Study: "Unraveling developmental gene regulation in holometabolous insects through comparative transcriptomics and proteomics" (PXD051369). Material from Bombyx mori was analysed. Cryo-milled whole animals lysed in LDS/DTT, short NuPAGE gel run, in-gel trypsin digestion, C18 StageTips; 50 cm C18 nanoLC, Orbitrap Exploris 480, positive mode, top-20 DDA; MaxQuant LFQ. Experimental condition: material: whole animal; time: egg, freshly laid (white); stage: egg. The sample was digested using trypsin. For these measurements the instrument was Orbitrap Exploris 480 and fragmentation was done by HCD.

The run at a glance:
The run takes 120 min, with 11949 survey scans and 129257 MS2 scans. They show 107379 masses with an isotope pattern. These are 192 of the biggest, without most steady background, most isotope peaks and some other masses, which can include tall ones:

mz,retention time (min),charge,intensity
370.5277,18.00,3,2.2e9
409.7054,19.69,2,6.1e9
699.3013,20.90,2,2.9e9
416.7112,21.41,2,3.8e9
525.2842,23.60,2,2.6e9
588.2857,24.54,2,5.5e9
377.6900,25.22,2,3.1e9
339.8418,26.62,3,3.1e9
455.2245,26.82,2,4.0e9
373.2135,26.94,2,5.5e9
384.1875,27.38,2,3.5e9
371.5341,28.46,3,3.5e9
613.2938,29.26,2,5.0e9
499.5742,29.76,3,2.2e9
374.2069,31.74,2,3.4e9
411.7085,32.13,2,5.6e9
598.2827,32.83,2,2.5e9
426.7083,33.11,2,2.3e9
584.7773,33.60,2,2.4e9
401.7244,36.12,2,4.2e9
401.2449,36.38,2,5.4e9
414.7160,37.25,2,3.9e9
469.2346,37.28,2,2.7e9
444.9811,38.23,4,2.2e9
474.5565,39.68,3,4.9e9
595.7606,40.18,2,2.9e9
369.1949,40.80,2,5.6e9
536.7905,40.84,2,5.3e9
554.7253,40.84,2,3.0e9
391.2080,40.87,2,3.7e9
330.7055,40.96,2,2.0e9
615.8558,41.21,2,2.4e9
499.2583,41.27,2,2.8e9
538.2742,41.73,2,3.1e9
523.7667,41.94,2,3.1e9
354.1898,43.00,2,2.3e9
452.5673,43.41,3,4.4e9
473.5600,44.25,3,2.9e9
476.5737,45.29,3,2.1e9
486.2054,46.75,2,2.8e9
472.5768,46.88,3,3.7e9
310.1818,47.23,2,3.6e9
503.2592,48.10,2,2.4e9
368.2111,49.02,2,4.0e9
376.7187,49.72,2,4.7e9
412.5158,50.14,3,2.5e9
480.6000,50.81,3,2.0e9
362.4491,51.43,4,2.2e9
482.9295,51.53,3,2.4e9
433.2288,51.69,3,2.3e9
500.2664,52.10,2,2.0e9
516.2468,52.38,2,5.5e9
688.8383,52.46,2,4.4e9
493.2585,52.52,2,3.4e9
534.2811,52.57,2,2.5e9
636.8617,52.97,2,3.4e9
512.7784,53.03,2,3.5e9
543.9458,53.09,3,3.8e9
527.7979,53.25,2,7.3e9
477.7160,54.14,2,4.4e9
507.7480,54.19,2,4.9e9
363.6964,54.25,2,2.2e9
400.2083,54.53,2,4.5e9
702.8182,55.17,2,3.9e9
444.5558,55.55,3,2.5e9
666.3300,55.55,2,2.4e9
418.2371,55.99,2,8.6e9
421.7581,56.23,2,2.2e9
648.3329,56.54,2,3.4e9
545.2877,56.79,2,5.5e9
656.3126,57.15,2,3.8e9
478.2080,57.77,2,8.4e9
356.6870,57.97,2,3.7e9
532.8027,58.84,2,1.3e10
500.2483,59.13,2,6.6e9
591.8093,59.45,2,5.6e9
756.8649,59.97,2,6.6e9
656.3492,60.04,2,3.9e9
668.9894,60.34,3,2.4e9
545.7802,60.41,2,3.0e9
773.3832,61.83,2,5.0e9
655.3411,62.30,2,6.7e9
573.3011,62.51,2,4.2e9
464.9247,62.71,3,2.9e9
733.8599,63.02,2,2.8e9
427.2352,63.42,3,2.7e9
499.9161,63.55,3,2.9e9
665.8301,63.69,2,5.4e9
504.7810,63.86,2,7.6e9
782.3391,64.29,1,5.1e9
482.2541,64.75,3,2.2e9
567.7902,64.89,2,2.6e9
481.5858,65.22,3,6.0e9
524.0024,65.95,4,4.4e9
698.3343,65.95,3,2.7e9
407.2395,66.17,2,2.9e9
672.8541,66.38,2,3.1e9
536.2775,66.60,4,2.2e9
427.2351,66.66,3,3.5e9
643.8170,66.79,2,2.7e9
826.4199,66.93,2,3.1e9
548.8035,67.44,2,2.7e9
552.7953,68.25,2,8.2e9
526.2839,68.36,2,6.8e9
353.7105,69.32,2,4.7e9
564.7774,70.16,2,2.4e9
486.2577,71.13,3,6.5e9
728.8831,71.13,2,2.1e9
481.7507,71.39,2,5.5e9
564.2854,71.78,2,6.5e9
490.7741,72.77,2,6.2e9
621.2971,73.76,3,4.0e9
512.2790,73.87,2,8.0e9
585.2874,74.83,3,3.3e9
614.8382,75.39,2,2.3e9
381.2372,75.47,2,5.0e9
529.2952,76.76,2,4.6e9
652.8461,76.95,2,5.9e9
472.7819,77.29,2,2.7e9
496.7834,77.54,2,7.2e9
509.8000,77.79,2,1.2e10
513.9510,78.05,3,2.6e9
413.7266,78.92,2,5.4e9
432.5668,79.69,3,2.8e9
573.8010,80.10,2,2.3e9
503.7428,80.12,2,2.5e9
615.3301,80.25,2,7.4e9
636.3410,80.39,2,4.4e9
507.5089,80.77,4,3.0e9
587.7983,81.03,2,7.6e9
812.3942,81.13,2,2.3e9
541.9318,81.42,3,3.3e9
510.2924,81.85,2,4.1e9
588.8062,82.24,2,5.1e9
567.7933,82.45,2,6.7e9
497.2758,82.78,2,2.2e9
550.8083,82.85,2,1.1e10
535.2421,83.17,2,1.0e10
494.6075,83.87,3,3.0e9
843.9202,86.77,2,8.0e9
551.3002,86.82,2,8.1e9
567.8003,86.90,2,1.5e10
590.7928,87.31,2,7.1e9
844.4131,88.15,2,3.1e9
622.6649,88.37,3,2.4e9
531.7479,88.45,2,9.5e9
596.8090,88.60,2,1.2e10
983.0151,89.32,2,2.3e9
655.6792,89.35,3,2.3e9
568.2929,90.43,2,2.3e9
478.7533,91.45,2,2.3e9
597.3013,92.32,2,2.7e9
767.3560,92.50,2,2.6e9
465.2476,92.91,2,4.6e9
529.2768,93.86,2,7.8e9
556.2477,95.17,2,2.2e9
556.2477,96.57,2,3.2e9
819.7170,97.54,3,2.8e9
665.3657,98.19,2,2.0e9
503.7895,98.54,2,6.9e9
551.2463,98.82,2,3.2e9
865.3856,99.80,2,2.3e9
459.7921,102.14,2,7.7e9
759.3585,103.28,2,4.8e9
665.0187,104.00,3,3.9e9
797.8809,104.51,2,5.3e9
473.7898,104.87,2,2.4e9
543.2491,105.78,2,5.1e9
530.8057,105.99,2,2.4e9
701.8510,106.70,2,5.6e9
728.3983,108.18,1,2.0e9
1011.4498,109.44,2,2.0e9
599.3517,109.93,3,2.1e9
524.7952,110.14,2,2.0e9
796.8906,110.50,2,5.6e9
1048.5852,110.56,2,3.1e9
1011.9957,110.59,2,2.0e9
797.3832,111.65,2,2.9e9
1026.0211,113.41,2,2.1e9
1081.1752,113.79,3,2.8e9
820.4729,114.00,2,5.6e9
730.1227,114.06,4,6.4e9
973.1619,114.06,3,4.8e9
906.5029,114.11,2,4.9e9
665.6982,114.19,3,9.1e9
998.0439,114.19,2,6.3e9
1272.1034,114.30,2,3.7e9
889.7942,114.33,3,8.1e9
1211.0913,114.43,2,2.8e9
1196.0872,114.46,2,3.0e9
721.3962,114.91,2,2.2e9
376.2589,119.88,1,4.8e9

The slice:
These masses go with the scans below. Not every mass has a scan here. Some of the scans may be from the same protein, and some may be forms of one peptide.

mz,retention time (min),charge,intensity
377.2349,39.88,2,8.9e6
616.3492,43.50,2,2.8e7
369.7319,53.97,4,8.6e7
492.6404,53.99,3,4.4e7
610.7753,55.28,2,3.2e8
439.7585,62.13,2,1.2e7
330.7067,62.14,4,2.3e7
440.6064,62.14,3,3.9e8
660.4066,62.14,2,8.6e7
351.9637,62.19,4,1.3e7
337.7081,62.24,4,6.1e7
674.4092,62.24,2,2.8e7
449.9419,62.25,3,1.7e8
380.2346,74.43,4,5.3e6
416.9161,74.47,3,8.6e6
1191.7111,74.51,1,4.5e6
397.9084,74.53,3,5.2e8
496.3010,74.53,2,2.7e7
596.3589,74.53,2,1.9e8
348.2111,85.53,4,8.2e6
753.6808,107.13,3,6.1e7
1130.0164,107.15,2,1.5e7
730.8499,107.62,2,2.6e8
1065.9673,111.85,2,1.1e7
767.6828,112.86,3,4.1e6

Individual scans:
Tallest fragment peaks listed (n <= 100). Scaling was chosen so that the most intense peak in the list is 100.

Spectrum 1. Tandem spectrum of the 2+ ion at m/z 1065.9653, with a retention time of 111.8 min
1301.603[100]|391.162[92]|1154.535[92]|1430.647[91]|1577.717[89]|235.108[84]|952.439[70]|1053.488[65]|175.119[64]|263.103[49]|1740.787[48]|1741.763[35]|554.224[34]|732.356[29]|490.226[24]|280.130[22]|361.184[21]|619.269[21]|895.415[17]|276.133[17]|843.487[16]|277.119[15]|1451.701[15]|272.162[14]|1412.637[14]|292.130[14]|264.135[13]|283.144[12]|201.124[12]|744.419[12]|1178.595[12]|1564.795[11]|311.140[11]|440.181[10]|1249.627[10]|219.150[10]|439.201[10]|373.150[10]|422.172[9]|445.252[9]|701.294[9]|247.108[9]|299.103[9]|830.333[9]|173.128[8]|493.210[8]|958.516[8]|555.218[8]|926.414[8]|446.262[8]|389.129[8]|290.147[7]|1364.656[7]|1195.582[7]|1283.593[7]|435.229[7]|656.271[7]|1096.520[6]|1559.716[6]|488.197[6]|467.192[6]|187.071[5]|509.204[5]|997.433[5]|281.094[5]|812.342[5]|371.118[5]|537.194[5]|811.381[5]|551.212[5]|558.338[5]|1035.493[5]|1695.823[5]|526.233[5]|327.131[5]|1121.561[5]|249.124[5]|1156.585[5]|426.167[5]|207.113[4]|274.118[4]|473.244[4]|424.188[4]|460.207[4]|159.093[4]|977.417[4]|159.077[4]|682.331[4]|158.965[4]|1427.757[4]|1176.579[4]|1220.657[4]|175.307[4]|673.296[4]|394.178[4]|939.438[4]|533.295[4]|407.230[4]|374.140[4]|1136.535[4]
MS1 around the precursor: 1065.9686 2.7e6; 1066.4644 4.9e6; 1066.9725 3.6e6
Candidate: DFQYFEFTTGYLEEADR
How sure: high, 99%
Not ruled out: none in contention
Fragment assignments: y1 at 175.119, y2 at 290.147, y3 at 361.184, y4 at 490.226, y5 at 619.269, y6 at 732.356, y7 at 895.415, y8 at 952.439, y9 at 1053.488, y10 at 1154.535, y11 at 1301.603, y12 at 1430.647, y13 at 1577.717, y14 at 1740.787, b2 at 263.103, b3 at 391.162, b4 at 554.224, b5 at 701.294, b6 at 830.333, y10-H2O at 1136.535, y11-H2O at 1283.593, y12-H2O at 1412.637, y13-H2O at 1559.716, y15-NH3²⁺ at 926.414, b3-H2O at 373.150, b4-NH3 at 537.194, a2 at 235.108, a4 at 526.233, a5 at 673.296, internal-TG at 159.077, internal-AD at 187.071, internal-FT at 249.124, internal-QY-CO at 264.135, internal-FQ at 276.133, internal-FE at 277.119, internal-YF-CO at 283.144, internal-QY at 292.130, internal-YF at 311.140, internal-YFE-H2O at 422.172, internal-FEF at 424.188, internal-FQY at 439.201, internal-YFE at 440.181
Likely co-fragmented peptide: SLAYMLSDAGYDVWLGNVR/2 at m/z 1065.52, with b2 at 201.124, b3 at 272.162, y4 at 445.252, y5 at 558.338, y6 at 744.419, y7 at 843.487, y8 at 958.516, y10 at 1178.595, y11 at 1249.627, y12 at 1364.656, y13 at 1451.701, y15 at 1695.823

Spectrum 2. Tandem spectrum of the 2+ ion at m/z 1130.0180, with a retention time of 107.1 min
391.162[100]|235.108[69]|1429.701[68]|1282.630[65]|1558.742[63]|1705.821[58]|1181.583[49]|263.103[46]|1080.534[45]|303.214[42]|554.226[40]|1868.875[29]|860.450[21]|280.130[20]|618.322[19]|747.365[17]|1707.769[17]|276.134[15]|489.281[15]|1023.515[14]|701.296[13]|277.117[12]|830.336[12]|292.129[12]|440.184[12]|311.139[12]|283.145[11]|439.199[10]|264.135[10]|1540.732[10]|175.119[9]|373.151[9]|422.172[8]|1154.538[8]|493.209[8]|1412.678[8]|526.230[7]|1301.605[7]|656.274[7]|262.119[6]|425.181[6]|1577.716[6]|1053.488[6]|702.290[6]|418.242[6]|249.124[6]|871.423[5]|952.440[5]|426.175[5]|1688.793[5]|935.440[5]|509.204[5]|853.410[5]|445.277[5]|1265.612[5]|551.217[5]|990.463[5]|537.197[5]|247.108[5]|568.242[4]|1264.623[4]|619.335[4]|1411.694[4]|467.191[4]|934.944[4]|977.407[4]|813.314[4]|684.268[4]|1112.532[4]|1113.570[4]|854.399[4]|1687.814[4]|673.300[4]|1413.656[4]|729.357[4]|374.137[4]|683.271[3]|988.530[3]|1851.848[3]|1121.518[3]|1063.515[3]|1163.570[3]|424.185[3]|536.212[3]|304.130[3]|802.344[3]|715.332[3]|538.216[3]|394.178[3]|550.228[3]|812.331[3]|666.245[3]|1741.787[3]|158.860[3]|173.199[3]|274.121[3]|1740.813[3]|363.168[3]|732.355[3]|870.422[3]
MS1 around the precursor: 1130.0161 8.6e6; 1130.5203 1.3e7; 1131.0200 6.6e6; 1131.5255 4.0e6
Against scan 1, this peptide measures about 128.11 Da heavier. Recurring here: that scan's b2, b3, b4, b5 and b6. Shifted by that mass: that scan's y2 to 418.242 (y3 here), y3 to 489.281 (y4 here), y4 to 618.322 (y5 here), y5 to 747.365 (y6 here), y6 to 860.450 (y7 here).
Candidate: DFQYFEFTTGYLEEADRK
How sure: high, 99%
Not ruled out: none in contention
Fragment assignments: y2 at 303.214, y3 at 418.242, y4 at 489.281, y5 at 618.322, y6 at 747.365, y7 at 860.450, y8 at 1023.515, y9 at 1080.534, y10 at 1181.583, y11 at 1282.630, y12 at 1429.701, y13 at 1558.742, y14 at 1705.821, y14²⁺ at 853.410, y15 at 1868.875, y15²⁺ at 934.944, b2 at 263.103, b3 at 391.162, b4 at 554.226, b5 at 701.296, b6 at 830.336, b7 at 977.407, y6-H2O at 729.357, y9-NH3 at 1063.515, y10-H2O at 1163.570, y11-H2O at 1264.623, y11-NH3 at 1265.612, y12-H2O at 1411.694, y12-NH3 at 1412.678, y13-H2O at 1540.732, y14-H2O at 1687.814, y14-NH3 at 1688.793, y15-NH3 at 1851.848, y16-NH3²⁺ at 990.463, b3-H2O at 373.151, b3-NH3 at 374.137, b4-H2O at 536.212, b4-NH3 at 537.197, b5-NH3 at 684.268, b6-H2O at 812.331, b6-NH3 at 813.314, a2 at 235.108, a3 at 363.168, a4 at 526.230, a5 at 673.300, a6 at 802.344, internal-FT at 249.124, internal-QY-CO at 264.135, internal-FQ at 276.134, internal-FE at 277.117, internal-YF-CO at 283.145, internal-QY at 292.129, internal-YF at 311.139, internal-YFE-H2O at 422.172, internal-FEF at 424.185, internal-FQY at 439.199, internal-YFE at 440.184, internal-QYFE at 568.242, y15²⁺ isotope at 935.440

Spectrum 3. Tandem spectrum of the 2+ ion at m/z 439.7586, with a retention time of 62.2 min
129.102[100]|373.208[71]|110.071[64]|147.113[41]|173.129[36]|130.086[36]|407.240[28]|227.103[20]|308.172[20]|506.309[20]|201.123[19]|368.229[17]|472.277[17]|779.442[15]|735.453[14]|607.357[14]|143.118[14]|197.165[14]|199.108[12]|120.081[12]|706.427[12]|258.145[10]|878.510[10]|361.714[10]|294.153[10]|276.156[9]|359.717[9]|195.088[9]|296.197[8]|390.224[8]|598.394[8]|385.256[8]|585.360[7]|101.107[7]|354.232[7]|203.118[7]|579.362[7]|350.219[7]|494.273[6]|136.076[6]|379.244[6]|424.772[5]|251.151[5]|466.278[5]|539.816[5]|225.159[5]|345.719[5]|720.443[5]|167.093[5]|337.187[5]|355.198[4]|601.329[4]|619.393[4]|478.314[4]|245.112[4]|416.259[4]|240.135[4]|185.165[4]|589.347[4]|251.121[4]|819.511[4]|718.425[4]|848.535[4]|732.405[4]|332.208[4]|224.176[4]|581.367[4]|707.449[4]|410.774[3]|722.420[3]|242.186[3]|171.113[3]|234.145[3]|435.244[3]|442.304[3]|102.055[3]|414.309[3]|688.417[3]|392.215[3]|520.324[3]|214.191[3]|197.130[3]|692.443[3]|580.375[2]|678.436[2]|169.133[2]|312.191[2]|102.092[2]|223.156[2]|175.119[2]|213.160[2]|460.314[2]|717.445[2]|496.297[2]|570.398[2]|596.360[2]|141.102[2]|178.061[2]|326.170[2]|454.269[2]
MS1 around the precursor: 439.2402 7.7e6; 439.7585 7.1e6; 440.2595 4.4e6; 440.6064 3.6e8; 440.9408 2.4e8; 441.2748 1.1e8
Candidate: VGHLVPEK
How sure: high, 99%
Not ruled out: none in contention
Fragment assignments: y1 at 147.113, y2 at 276.156, y3 at 373.208, y4 at 472.277, y5 at 585.360, y6 at 722.420, y6²⁺ at 361.714, y7 at 779.442, y7²⁺ at 390.224, b3 at 294.153, b4 at 407.240, b5 at 506.309, b7 at 732.405, y1-NH3 at 130.086, y2-H2O at 258.145, y3-H2O at 355.198, y4-H2O at 454.269, a2 at 129.102, a4 at 379.244, a5 at 478.314, prec at 878.510, internal-GH-CO at 167.093, internal-VP-CO at 169.133, internal-LV-CO at 185.165, internal-GH at 195.088, internal-VP at 197.130, internal-PE-CO at 199.108, internal-LV at 213.160, internal-HL-CO at 223.156, internal-PE at 227.103, internal-HL at 251.151, internal-GHL at 308.172, internal-VPE at 326.170, internal-HLV at 350.219, imm K at 101.107, imm E at 102.055, imm H at 110.071

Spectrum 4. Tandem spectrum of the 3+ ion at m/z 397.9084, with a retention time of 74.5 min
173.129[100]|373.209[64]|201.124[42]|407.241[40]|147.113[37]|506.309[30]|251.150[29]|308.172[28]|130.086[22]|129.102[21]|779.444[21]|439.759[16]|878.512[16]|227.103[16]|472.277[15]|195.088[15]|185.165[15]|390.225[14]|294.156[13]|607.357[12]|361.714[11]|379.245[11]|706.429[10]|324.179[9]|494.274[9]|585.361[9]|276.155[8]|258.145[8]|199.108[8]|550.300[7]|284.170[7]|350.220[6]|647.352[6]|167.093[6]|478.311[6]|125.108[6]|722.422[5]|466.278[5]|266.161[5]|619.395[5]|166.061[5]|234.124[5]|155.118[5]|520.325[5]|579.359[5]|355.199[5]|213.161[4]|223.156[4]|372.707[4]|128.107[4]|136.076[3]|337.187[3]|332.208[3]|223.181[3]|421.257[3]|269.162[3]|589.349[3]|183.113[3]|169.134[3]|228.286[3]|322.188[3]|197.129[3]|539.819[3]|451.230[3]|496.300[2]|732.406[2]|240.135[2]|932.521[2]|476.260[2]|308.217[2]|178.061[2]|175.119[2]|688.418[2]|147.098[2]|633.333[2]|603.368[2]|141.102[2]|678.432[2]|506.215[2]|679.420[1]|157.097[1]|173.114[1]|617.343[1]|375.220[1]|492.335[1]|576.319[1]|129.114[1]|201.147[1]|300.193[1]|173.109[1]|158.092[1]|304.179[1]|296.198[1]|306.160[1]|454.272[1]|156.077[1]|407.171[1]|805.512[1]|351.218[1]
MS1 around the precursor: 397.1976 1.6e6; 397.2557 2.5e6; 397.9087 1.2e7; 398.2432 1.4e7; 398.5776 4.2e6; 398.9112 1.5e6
Relative to scan 3, this peptide measures about 313.20 Da heavier. Shared peaks include that scan's y2, y3, y4, y5, y6, y6²⁺, y7 and y7²⁺. Shifted by that mass: scan 3's b3 to 607.357 (b6 here).
Candidate: LSIVGHLVPEK
How sure: high, 99%
Not ruled out: none in contention
Fragment assignments: y1 at 147.113, y2 at 276.155, y3 at 373.209, y4 at 472.277, y5 at 585.361, y6 at 722.422, y6²⁺ at 361.714, y7 at 779.444, y7²⁺ at 390.225, y8 at 878.512, y8²⁺ at 439.759, y9²⁺ at 496.300, y10²⁺ at 539.819, b2 at 201.124, b6 at 607.357, b6²⁺ at 304.179, y1-H2O at 129.102, y1-NH3 at 130.086, y2-H2O at 258.145, y3-H2O at 355.199, b2-H2O at 183.113, b3-H2O at 296.198, b6-H2O at 589.349, a2 at 173.129, a6 at 579.359, internal-VG at 157.097, internal-GH-CO at 167.093, internal-VP-CO at 169.134, internal-IV-CO at 185.165, internal-GH at 195.088, internal-VP at 197.129, internal-PE-CO at 199.108, internal-IV at 213.161, internal-HL-CO at 223.156, internal-PE at 227.103, internal-HL at 251.150, internal-VGH at 294.156, internal-SIV at 300.193, internal-GHL at 308.172, internal-HLV at 350.220, internal-IVGH at 407.241

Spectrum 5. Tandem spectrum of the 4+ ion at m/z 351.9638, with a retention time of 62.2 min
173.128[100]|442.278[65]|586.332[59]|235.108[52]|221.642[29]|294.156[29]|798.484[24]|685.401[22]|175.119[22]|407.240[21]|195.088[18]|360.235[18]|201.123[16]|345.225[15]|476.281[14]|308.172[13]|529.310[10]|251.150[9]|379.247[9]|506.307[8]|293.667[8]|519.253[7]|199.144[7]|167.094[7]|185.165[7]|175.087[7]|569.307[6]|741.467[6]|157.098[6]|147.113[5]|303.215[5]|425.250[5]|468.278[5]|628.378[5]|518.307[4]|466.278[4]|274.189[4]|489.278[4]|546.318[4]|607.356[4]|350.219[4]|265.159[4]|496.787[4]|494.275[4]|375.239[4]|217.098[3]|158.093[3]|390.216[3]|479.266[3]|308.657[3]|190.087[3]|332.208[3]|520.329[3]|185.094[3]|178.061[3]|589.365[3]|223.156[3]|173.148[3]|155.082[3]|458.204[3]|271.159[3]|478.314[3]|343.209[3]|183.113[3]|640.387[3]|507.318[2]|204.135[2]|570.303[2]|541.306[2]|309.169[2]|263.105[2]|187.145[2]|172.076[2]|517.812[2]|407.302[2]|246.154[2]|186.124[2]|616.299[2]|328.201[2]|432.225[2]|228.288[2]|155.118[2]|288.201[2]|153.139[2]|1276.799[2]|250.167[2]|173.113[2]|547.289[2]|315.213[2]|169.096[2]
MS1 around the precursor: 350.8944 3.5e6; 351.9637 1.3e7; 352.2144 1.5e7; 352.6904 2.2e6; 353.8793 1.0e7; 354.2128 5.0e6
Relative to scan 4, the neutral mass is about 213.12 Da heavier. The peaks in common include scan 4's b2 and b6. Moved by the same mass: scan 4's y1 to 360.235 (y2 here), y2 to 489.278 (y3 here), y3 to 586.332 (y4 here), y4 to 685.401 (y5 here), y5 to 798.484 (y6 here).
Candidate: LSIVGHLVPEK[Carbamidomethyl]R
How sure: medium, 70%
Not ruled out: none of these (very low, 30%)
Fragment assignments: y1 at 175.119, y2 at 360.235, y3 at 489.278, y4 at 586.332, y4²⁺ at 293.667, y5 at 685.401, y6 at 798.484, y7²⁺ at 468.278, y8²⁺ at 496.787, y9²⁺ at 546.318, b2 at 201.123, b6 at 607.356, y1-NH3 at 158.093, y4-NH3 at 569.307, b2-H2O at 183.113, a2 at 173.128, internal-VGH at 294.156, internal-GHL at 308.172, internal-HLV at 350.219, internal-IVGH at 407.240

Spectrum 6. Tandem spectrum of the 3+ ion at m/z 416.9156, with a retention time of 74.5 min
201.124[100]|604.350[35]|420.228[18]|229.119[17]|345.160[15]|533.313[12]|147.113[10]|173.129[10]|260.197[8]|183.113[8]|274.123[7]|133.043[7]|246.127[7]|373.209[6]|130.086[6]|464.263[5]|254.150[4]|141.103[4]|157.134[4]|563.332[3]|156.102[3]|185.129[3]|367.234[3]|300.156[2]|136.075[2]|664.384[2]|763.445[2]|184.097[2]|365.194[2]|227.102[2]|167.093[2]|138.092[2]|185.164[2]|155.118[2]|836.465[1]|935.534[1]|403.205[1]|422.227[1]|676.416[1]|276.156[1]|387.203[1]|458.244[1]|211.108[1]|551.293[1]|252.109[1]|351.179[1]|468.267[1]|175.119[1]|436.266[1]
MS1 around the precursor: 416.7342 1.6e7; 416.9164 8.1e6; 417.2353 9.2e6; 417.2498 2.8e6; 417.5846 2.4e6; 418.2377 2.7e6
Against scan 4, the neutral mass is about 57.02 Da heavier. Shared peaks include that scan's b2, y1, y2 and y3. Shifted by that mass, divided by the ion's charge: scan 4's b6 to 664.384, y7 to 836.465, y8 to 935.534, y8²⁺ to 468.267.
Candidate: LSIVGH[Carbamidomethyl]LVPEK
How sure: medium, 70%
Not ruled out: none of these (very low, 30%)
Fragment assignments: y1 at 147.113, y2 at 276.156, y3 at 373.209, y7 at 836.465, y8 at 935.534, y8²⁺ at 468.267, b2 at 201.124, b6 at 664.384, y1-NH3 at 130.086, b2-H2O at 183.113, a2 at 173.129, internal-PE at 227.102, internal-GH[Carbamidomethyl] at 252.109, internal-VGH[Carbamidomethyl] at 351.179, internal-GH[Carbamidomethyl]L at 365.194, internal-IVGH[Carbamidomethyl] at 464.263

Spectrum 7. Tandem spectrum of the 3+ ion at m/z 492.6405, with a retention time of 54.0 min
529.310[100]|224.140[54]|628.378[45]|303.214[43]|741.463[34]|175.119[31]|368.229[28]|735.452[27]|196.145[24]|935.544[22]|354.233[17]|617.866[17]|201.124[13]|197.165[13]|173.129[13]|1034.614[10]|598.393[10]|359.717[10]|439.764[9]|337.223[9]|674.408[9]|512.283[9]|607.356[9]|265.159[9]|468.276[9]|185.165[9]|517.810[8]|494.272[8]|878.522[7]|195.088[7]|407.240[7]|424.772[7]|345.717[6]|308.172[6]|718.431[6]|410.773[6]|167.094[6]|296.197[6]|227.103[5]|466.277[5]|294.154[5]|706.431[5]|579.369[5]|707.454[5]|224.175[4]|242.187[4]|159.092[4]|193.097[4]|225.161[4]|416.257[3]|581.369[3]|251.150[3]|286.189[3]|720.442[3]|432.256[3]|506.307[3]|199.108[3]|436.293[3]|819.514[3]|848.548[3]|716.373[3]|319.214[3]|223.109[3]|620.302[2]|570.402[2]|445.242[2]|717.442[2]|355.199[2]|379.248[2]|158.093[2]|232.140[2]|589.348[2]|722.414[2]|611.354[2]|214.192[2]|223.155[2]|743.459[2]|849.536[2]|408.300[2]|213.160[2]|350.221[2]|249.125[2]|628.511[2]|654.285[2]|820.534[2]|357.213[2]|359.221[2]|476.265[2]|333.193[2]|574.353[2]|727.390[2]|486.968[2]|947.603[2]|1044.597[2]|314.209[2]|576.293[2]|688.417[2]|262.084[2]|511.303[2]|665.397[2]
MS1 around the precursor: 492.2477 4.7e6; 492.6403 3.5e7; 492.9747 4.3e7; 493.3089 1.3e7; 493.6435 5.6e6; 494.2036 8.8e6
Candidate: KLSIVGHLVPEKR
How sure: high, 99%
Not ruled out: none in contention
Fragment assignments: y1 at 175.119, y2 at 303.214, y3 at 432.256, y4 at 529.310, y4²⁺ at 265.159, y5 at 628.378, y6 at 741.463, y7 at 878.522, y7²⁺ at 439.764, y8 at 935.544, y8²⁺ at 468.276, y9 at 1034.614, y9²⁺ at 517.810, y10²⁺ at 574.353, y11²⁺ at 617.866, y12²⁺ at 674.408, b2 at 242.187, b6 at 598.393, b7 at 735.452, b7²⁺ at 368.229, b8²⁺ at 424.772, b9 at 947.603, y1-NH3 at 158.093, y2-NH3 at 286.189, y4-H2O at 511.303, y4-NH3 at 512.283, y5-NH3 at 611.354, b2-H2O at 224.175, b2-NH3 at 225.161, b6-NH3 at 581.369, b7-H2O at 717.442, b7-NH3 at 718.431, b7-H2O²⁺ at 359.221, b7-NH3²⁺ at 359.717, b8-NH3²⁺ at 416.257, a2 at 214.192, a6 at 570.402, a7 at 707.454, prec-NH3³⁺ at 486.968, internal-GH-CO at 167.094, internal-LS-CO at 173.129, internal-IV-CO at 185.165, internal-GH at 195.088, internal-PE-CO at 199.108, internal-LS at 201.124, internal-IV at 213.160, internal-HL-CO at 223.155, internal-PE at 227.103, internal-HL at 251.150, internal-VGH at 294.154, internal-LSI-H2O at 296.197, internal-GHL at 308.172, internal-LSI at 314.209, internal-HLV at 350.221, internal-PEK at 355.199, internal-SIVG at 357.213, internal-IVGH at 407.240

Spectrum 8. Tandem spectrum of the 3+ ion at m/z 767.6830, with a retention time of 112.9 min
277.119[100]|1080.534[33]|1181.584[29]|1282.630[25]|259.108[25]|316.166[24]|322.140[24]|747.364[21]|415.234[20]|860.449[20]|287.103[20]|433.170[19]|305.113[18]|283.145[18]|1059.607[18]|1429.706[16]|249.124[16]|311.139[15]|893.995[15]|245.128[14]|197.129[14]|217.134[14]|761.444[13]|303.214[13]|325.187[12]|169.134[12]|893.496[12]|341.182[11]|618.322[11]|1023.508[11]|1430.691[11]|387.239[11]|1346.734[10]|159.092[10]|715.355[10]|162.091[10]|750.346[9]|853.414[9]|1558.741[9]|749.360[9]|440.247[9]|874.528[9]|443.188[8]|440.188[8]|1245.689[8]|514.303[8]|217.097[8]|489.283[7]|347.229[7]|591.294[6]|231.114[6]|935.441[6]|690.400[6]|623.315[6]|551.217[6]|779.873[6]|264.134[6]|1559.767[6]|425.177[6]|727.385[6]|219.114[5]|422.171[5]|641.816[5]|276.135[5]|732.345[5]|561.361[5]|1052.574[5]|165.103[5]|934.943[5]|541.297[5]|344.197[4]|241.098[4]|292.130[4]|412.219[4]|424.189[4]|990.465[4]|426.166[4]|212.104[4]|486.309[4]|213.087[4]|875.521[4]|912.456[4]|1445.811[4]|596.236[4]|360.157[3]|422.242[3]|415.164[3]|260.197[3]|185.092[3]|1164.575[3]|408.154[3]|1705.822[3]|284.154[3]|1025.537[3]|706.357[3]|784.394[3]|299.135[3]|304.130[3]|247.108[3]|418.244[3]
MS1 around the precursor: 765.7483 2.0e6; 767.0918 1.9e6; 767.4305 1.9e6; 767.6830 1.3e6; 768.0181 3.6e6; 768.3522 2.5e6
Against scan 2, the neutral mass is about 42.01 Da heavier. The peaks in common include that scan's y9, y10, y11, y12, y13, y14, y14²⁺ and y15²⁺. Moved by the same mass: scan 2's b2 to 305.113, b3 to 433.170, b4 to 596.236.
Candidate: [Acetyl]-DFQYFEFTTGYLEEADRK
How sure: medium, 80%
Not ruled out: none of these (very low, 20%)
Fragment assignments: y2 at 303.214, y3 at 418.244, y4 at 489.283, y5 at 618.322, y6 at 747.364, y7 at 860.449, y8 at 1023.508, y9 at 1080.534, y10 at 1181.584, y10²⁺ at 591.294, y11 at 1282.630, y11²⁺ at 641.816, y12 at 1429.706, y12²⁺ at 715.355, y13 at 1558.741, y13²⁺ at 779.873, y14 at 1705.822, y14²⁺ at 853.414, y15²⁺ at 934.943, b2 at 305.113, b3 at 433.170, b4 at 596.236, y12-H2O²⁺ at 706.357, y16-NH3²⁺ at 990.465, b2-H2O at 287.103, b3-H2O at 415.164, a2 at 277.119, internal-FT-H2O at 231.114, internal-FT at 249.124, internal-QY-CO at 264.134, internal-FQ at 276.135, internal-YF-CO at 283.145, internal-QY at 292.130, internal-TGY-H2O at 304.130, internal-YF at 311.139, internal-TGY at 322.140, internal-FEF at 424.189, y15²⁺ isotope at 935.441

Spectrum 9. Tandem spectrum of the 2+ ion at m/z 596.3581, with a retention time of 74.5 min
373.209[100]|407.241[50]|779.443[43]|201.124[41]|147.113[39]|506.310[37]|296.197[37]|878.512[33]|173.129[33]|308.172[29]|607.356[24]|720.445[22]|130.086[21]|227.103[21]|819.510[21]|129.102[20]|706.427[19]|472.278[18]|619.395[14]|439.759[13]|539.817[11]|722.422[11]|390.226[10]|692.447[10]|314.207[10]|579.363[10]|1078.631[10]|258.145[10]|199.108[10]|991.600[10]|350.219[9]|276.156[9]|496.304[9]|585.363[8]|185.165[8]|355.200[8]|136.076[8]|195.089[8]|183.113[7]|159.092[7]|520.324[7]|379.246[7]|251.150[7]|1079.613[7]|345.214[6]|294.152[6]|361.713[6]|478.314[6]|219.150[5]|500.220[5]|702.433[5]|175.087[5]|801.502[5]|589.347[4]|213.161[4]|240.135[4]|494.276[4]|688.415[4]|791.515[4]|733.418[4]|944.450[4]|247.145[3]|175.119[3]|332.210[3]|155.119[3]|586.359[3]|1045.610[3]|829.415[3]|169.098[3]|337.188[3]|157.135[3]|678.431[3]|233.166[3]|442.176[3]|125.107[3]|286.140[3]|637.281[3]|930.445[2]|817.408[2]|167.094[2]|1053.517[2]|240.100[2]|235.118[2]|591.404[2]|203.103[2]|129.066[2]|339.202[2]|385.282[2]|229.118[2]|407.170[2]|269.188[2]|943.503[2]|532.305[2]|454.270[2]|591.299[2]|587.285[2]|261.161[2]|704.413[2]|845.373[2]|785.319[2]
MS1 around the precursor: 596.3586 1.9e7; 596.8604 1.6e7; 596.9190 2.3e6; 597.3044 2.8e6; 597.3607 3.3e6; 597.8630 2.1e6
Same neutral mass as scan 4, at another charge and at about the same time. Recurring here: that scan's y6, y6²⁺, y7, y7²⁺, y8, y8²⁺, y9²⁺ and y10²⁺.
Candidate: LSIVGHLVPEK
How sure: high, 99%
Not ruled out: none in contention
Fragment assignments: y1 at 147.113, y2 at 276.156, y3 at 373.209, y4 at 472.278, y5 at 585.363, y6 at 722.422, y6²⁺ at 361.713, y7 at 779.443, y7²⁺ at 390.226, y8 at 878.512, y8²⁺ at 439.759, y9 at 991.600, y9²⁺ at 496.304, y10 at 1078.631, y10²⁺ at 539.817, b2 at 201.124, b3 at 314.207, b6 at 607.356, b7 at 720.445, b8 at 819.510, b10 at 1045.610, y1-H2O at 129.102, y1-NH3 at 130.086, y2-H2O at 258.145, y3-H2O at 355.200, y4-H2O at 454.270, y6-H2O at 704.413, b2-H2O at 183.113, b3-H2O at 296.197, b6-H2O at 589.347, b7-H2O at 702.433, b8-H2O at 801.502, a2 at 173.129, a6 at 579.363, a7 at 692.447, a8 at 791.515, internal-GH-CO at 167.094, internal-IV-CO at 185.165, internal-GH at 195.089, internal-PE-CO at 199.108, internal-IV at 213.161, internal-PE at 227.103, internal-HL at 251.150, internal-GHL at 308.172, internal-HLV at 350.219, internal-IVGH at 407.241

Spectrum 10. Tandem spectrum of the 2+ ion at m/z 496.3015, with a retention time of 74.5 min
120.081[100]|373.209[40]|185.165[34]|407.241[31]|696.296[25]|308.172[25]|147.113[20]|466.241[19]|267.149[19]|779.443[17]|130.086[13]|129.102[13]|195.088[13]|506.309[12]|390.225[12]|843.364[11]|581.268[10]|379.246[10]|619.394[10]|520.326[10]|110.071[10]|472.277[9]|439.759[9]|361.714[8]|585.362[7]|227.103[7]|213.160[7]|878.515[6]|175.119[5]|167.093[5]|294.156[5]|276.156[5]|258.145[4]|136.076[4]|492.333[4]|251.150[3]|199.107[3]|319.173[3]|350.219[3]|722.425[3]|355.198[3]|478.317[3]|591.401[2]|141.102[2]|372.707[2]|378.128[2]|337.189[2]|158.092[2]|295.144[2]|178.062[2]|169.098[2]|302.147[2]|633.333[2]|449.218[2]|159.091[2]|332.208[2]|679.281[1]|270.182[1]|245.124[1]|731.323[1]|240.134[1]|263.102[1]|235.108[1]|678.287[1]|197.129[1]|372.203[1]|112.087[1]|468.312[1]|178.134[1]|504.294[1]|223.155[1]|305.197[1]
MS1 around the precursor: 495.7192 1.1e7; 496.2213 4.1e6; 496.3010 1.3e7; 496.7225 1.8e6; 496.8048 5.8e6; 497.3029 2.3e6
Relative to scan 3, this peptide measures about 113.09 Da heavier. Shared peaks include scan 3's y2, y3, y4, y5, y6, y6²⁺, y7 and y7²⁺. Moved by the same mass: that scan's b3 to 407.241 (b4 here), b4 to 520.326 (b5 here), b5 to 619.394 (b6 here).
Candidate: IVGHLVPEK
How sure: high, 99%
Not ruled out: none in contention
Fragment assignments: y1 at 147.113, y2 at 276.156, y3 at 373.209, y4 at 472.277, y5 at 585.362, y6 at 722.425, y6²⁺ at 361.714, y7 at 779.443, y7²⁺ at 390.225, y8 at 878.515, y8²⁺ at 439.759, b2 at 213.160, b3 at 270.182, b4 at 407.241, b5 at 520.326, b6 at 619.394, y1-H2O at 129.102, y1-NH3 at 130.086, y2-H2O at 258.145, y3-H2O at 355.198, a2 at 185.165, a4 at 379.246, a5 at 492.333, a6 at 591.401, internal-GH-CO at 167.093, internal-GH at 195.088, internal-VP at 197.129, internal-PE-CO at 199.107, internal-HL-CO at 223.155, internal-PE at 227.103, internal-HL at 251.150, internal-VGH at 294.156, internal-GHL at 308.172, internal-HLV at 350.219, imm H at 110.071

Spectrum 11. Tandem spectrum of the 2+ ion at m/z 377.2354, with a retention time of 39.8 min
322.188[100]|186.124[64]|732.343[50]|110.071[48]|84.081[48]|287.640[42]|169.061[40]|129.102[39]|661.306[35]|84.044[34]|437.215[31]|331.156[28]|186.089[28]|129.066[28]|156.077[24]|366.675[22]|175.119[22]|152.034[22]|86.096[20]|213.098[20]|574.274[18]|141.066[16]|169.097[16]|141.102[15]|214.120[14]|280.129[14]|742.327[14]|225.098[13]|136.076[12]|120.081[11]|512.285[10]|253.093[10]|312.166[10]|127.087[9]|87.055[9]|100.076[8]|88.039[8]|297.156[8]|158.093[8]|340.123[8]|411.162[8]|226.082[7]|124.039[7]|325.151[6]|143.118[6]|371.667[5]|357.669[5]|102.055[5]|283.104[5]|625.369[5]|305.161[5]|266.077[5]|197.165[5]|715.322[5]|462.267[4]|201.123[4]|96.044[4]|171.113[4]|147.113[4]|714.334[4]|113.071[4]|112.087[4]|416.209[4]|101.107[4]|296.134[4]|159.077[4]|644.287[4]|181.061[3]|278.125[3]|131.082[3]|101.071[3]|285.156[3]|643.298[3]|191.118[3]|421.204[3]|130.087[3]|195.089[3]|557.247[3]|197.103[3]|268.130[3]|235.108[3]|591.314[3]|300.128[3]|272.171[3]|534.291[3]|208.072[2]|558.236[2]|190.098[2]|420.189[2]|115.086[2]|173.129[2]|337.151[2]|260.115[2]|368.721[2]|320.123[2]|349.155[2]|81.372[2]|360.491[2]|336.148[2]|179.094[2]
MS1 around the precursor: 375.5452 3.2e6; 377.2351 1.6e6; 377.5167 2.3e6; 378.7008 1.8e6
Compared with scan 7, the neutral mass is about 722.44 Da lighter. Moved by the same mass: that scan's y7 to 156.077 (y1 here), y8 to 213.098 (y2 here), y9 to 312.166 (y3 here).
Candidate: KLSIVGH
How sure: medium, 70%
Not ruled out: none of these (very low, 30%)
Fragment assignments: y1 at 156.077, y2 at 213.098, y3 at 312.166, y5 at 512.285, y6 at 625.369, y2-H2O at 195.089, a1 at 101.107, prec-NH3²⁺ at 368.721, imm K-NH3 at 84.081, imm L/I at 86.096, imm H at 110.071

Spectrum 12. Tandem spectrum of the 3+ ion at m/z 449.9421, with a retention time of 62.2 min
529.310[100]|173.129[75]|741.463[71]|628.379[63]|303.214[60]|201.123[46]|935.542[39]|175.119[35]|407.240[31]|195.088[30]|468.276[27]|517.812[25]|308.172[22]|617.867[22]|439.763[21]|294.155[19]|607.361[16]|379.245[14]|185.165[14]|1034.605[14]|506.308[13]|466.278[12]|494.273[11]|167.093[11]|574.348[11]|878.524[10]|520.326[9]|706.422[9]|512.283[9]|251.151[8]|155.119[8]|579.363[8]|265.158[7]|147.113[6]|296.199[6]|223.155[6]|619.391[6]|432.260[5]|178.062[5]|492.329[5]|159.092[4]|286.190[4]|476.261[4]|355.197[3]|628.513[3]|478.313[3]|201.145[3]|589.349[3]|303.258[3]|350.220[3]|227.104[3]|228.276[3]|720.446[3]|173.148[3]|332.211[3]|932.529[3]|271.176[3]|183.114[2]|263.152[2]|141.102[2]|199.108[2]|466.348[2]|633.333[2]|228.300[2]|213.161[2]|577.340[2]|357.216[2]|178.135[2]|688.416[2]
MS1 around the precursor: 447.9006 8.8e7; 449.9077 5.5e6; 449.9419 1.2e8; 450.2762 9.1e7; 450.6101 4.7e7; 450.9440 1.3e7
Against scan 7, this peptide measures about 128.10 Da lighter. The peaks in common include scan 7's y7, y7²⁺, y8, y8²⁺, y9, y9²⁺, y10²⁺ and y11²⁺. Moved by the same mass: scan 7's b7 to 607.361 (b6 here).
Candidate: LSIVGHLVPEKR
How sure: high, 99%
Not ruled out: none in contention
Fragment assignments: y1 at 175.119, y2 at 303.214, y3 at 432.260, y4 at 529.310, y4²⁺ at 265.158, y5 at 628.379, y6 at 741.463, y7 at 878.524, y7²⁺ at 439.763, y8 at 935.542, y8²⁺ at 468.276, y9 at 1034.605, y9²⁺ at 517.812, y10²⁺ at 574.348, y11²⁺ at 617.867, b2 at 201.123, b6 at 607.361, b7 at 720.446, y2-NH3 at 286.190, y4-NH3 at 512.283, b2-H2O at 183.114, b3-H2O at 296.199, b6-H2O at 589.349, a2 at 173.129, a6 at 579.363, internal-GH-CO at 167.093, internal-IV-CO at 185.165, internal-GH at 195.088, internal-PE-CO at 199.108, internal-IV at 213.161, internal-HL-CO at 223.155, internal-PE at 227.104, internal-HL at 251.151, internal-VGH at 294.155, internal-GHL at 308.172, internal-HLV at 350.220, internal-PEK at 355.197, internal-SIVG at 357.216, internal-IVGH at 407.240

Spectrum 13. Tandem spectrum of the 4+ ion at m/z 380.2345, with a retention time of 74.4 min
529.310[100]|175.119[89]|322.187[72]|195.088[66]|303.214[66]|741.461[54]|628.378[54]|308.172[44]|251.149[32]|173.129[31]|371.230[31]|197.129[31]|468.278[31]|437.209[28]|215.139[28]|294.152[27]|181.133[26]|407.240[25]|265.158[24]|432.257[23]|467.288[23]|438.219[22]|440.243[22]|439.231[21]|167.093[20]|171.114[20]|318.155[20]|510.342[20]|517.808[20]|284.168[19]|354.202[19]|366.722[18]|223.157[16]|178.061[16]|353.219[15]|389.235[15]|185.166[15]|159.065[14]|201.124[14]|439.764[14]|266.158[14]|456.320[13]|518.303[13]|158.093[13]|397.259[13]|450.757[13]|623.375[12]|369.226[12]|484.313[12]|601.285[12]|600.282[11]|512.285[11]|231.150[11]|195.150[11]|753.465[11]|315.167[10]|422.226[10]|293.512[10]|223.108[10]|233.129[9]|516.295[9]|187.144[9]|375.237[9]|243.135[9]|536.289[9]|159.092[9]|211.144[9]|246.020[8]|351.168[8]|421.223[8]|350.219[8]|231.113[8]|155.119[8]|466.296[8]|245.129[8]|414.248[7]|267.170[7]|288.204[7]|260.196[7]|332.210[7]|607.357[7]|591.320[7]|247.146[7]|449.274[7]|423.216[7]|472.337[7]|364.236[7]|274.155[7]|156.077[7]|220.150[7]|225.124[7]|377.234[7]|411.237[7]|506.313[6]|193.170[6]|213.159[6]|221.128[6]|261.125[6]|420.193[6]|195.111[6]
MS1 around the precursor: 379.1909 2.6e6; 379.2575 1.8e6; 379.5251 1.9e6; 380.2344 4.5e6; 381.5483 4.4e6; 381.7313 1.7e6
Relative to scan 7, this peptide measures about 42.01 Da heavier. The peaks in common include that scan's y3, y4, y4²⁺, y5, y6, y7²⁺, y8²⁺ and y9²⁺. Moved by the same mass, divided by the ion's charge: that scan's b7²⁺ to 389.235.
Candidate: [Acetyl]-KLSIVGHLVPEKR
How sure: fairly high, 90%
Not ruled out: none in contention
Fragment assignments: y1 at 175.119, y2 at 303.214, y3 at 432.257, y4 at 529.310, y4²⁺ at 265.158, y5 at 628.378, y6 at 741.461, y7²⁺ at 439.764, y7³⁺ at 293.512, y8²⁺ at 468.278, y9²⁺ at 517.808, b1 at 171.114, b3 at 371.230, b4 at 484.313, b7²⁺ at 389.235, y1-NH3 at 158.093, y3-H2O at 414.248, y4-NH3 at 512.285, b2-NH3 at 267.170, b3-H2O at 353.219, b3-NH3 at 354.202, b4-NH3 at 467.288, b6-NH3 at 623.375, a4 at 456.320, internal-GHL at 308.172, internal-HLV at 350.219, internal-IVGH at 407.240

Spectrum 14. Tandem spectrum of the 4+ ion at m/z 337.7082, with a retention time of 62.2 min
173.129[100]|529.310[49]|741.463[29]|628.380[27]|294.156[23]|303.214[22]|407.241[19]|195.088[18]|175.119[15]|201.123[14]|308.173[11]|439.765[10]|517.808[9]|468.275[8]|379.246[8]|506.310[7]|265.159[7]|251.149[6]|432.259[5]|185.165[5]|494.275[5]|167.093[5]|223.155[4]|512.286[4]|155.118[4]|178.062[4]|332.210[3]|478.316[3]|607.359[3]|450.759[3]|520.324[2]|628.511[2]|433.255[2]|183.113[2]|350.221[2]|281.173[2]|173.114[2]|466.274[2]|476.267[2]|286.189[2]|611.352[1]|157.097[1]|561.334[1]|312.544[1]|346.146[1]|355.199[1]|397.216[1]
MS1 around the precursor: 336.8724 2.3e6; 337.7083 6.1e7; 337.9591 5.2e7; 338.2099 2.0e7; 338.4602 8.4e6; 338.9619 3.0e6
Same neutral mass as scan 12, in a different charge state and at about the same time. The peaks in common include scan 12's y3, y4, y4²⁺, y5, y6, y7²⁺, y8²⁺ and y9²⁺.
Candidate: LSIVGHLVPEKR
How sure: high, 99%
Not ruled out: none in contention
Fragment assignments: y1 at 175.119, y2 at 303.214, y3 at 432.259, y4 at 529.310, y4²⁺ at 265.159, y5 at 628.380, y6 at 741.463, y7²⁺ at 439.765, y8²⁺ at 468.275, y9²⁺ at 517.808, b2 at 201.123, b6 at 607.359, y2-NH3 at 286.189, y4-NH3 at 512.286, y5-NH3 at 611.352, b2-H2O at 183.113, a2 at 173.129, internal-VG at 157.097, internal-GH-CO at 167.093, internal-GH at 195.088, internal-HL-CO at 223.155, internal-HL at 251.149, internal-VGH at 294.156, internal-GHL at 308.173, internal-HLV at 350.221, internal-PEK at 355.199, internal-IVGH at 407.241

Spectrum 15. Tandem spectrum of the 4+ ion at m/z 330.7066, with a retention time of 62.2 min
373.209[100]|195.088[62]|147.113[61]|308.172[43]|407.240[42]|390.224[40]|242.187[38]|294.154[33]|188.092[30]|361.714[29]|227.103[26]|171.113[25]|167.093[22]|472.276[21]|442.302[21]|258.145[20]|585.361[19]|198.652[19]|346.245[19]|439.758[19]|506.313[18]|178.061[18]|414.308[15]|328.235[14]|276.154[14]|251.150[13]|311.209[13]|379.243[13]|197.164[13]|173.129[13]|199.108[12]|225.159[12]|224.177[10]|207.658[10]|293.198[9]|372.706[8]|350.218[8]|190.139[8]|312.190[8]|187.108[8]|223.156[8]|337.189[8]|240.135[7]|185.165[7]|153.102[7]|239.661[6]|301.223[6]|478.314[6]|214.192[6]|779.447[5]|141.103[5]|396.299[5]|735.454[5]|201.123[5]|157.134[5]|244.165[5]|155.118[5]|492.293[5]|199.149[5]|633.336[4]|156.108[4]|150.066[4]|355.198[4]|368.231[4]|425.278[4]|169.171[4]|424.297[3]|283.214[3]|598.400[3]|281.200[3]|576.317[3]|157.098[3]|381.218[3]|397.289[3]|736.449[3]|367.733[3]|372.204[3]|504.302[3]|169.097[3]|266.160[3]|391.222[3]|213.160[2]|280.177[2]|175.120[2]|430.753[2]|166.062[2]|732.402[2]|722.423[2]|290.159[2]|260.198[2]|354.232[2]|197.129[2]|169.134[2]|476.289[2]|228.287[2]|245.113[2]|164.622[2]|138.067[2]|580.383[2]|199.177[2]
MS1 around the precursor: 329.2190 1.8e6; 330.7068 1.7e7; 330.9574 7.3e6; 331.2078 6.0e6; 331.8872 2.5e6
Relative to scan 4, the neutral mass is about 128.09 Da heavier. Recurring here: that scan's y3, y4, y5, y6, y6²⁺, y7, y7²⁺ and y8²⁺. Shifted by that mass, divided by the ion's charge: that scan's b6 to 735.454 (b7 here), b6²⁺ to 368.231 (b7²⁺ here).
Candidate: KLSIVGHLVPEK
How sure: high, 99%
Not ruled out: none in contention
Fragment assignments: y1 at 147.113, y2 at 276.154, y3 at 373.209, y3²⁺ at 187.108, y4 at 472.276, y5 at 585.361, y6 at 722.423, y6²⁺ at 361.714, y7 at 779.447, y7²⁺ at 390.224, y8²⁺ at 439.758, b2 at 242.187, b4 at 442.302, b7 at 735.454, b7²⁺ at 368.231, y2-H2O at 258.145, y3-H2O at 355.198, y7-H2O²⁺ at 381.218, y8-H2O²⁺ at 430.753, b2-H2O at 224.177, b2-NH3 at 225.159, b3-H2O at 311.209, b3-NH3 at 312.190, b3-H2O²⁺ at 156.108, b4-H2O at 424.297, b4-NH3 at 425.278, b6-H2O at 580.383, a2 at 214.192, a3 at 301.223, a4 at 414.308, internal-VG at 157.098, internal-GH-CO at 167.093, internal-VP-CO at 169.134, internal-LS-CO at 173.129, internal-IV-CO at 185.165, internal-GH at 195.088, internal-VP at 197.129, internal-PE-CO at 199.108, internal-LS at 201.123, internal-IV at 213.160, internal-HL-CO at 223.156, internal-PE at 227.103, internal-HL at 251.150, internal-VGH at 294.154, internal-GHL at 308.172, internal-HLV at 350.218, internal-IVGH at 407.240

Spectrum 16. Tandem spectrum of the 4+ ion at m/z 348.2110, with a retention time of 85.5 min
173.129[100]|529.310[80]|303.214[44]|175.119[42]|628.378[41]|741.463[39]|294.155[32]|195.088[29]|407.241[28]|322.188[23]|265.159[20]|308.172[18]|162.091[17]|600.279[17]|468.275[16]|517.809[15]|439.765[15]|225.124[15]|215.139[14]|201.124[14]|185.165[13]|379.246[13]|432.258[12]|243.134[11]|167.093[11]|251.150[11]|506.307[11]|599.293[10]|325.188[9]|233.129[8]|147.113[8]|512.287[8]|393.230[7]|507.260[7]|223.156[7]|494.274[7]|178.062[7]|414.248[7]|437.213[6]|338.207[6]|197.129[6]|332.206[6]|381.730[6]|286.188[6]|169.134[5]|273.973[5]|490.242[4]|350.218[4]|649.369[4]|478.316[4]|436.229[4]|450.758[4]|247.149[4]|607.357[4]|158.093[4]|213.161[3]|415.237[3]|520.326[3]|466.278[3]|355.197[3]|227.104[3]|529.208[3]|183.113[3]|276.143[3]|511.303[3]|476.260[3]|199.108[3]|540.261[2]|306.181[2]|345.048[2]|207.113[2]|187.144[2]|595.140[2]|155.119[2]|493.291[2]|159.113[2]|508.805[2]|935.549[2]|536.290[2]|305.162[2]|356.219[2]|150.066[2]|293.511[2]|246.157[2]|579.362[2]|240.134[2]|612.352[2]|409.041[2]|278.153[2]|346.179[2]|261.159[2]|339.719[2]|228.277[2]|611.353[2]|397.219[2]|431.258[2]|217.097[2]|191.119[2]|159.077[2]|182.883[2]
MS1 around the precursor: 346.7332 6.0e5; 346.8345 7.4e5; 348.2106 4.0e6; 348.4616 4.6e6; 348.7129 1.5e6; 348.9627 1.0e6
Relative to scan 12, this peptide measures about 42.01 Da heavier. Shared peaks include that scan's y4, y4²⁺, y5, y6, y7²⁺, y8, y8²⁺ and y9²⁺. Moved by the same mass: scan 12's b2 to 243.134, b6 to 649.369.
Candidate: [Acetyl]-LSIVGHLVPEKR
How sure: medium, 80%
Not ruled out: none of these (very low, 20%)
Fragment assignments: y1 at 175.119, y2 at 303.214, y3 at 432.258, y4 at 529.310, y4²⁺ at 265.159, y5 at 628.378, y6 at 741.463, y7²⁺ at 439.765, y7³⁺ at 293.511, y8 at 935.549, y8²⁺ at 468.275, y9²⁺ at 517.809, b2 at 243.134, b3 at 356.219, b6 at 649.369, b6²⁺ at 325.188, b7²⁺ at 381.730, y1-NH3 at 158.093, y2-NH3 at 286.188, y3-H2O at 414.248, y4-H2O at 511.303, y4-NH3 at 512.287, y5-NH3 at 611.353, y5-NH3²⁺ at 306.181, y9-H2O²⁺ at 508.805, b2-H2O at 225.124, b3-H2O at 338.207, a2 at 215.139, internal-GH-CO at 167.093, internal-VP-CO at 169.134, internal-SI-CO at 173.129, internal-SI-H2O at 183.113, internal-IV-CO at 185.165, internal-GH at 195.088, internal-VP at 197.129, internal-PE-CO at 199.108, internal-SI at 201.124, internal-IV at 213.161, internal-HL-CO at 223.156, internal-PE at 227.104, internal-HL at 251.150, internal-VGH at 294.155, internal-GHL at 308.172, internal-HLV at 350.218, internal-PEK at 355.197, internal-IVGH at 407.241

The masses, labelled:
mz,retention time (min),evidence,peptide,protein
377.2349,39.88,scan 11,KLSIVGH (uncertain),"I, if the peptide is right"
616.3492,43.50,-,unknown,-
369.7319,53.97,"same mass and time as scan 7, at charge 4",KLSIVGHLVPEKR,I
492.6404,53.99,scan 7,KLSIVGHLVPEKR,I
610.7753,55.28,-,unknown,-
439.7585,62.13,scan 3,VGHLVPEK,I
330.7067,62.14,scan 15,KLSIVGHLVPEK,I
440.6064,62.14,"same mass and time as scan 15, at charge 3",KLSIVGHLVPEK,I
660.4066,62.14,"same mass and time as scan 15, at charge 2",KLSIVGHLVPEK,I
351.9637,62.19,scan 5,LSIVGHLVPEK[Carbamidomethyl]R (uncertain),"I, if the peptide is right"
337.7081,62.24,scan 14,LSIVGHLVPEKR,I
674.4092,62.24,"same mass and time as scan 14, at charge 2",LSIVGHLVPEKR,I
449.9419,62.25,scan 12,LSIVGHLVPEKR,I
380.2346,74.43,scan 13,[Acetyl]-KLSIVGHLVPEKR,I
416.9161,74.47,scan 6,LSIVGH[Carbamidomethyl]LVPEK (uncertain),"I, if the peptide is right"
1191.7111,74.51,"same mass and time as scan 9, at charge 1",LSIVGHLVPEK,I
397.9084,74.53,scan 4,LSIVGHLVPEK,I
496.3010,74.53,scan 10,IVGHLVPEK,I
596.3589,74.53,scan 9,LSIVGHLVPEK,I
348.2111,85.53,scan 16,[Acetyl]-LSIVGHLVPEKR (uncertain),"I, if the peptide is right"
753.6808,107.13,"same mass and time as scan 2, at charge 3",DFQYFEFTTGYLEEADRK,I
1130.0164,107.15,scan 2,DFQYFEFTTGYLEEADRK,I
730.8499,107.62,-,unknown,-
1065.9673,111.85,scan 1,DFQYFEFTTGYLEEADR,I
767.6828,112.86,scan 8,[Acetyl]-DFQYFEFTTGYLEEADRK (uncertain),"I, if the peptide is right"

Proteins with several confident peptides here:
- Scans 1, 2, 3, 4, 7, 9, 10, 12, 13, 14 and 15: 8 peptides of Apolipophorin protein (I, G1UIS8). These scans cover residues 2317-2346 of its 3317 residues. Scans 5, 6, 8, 11 and 16 may belong here too.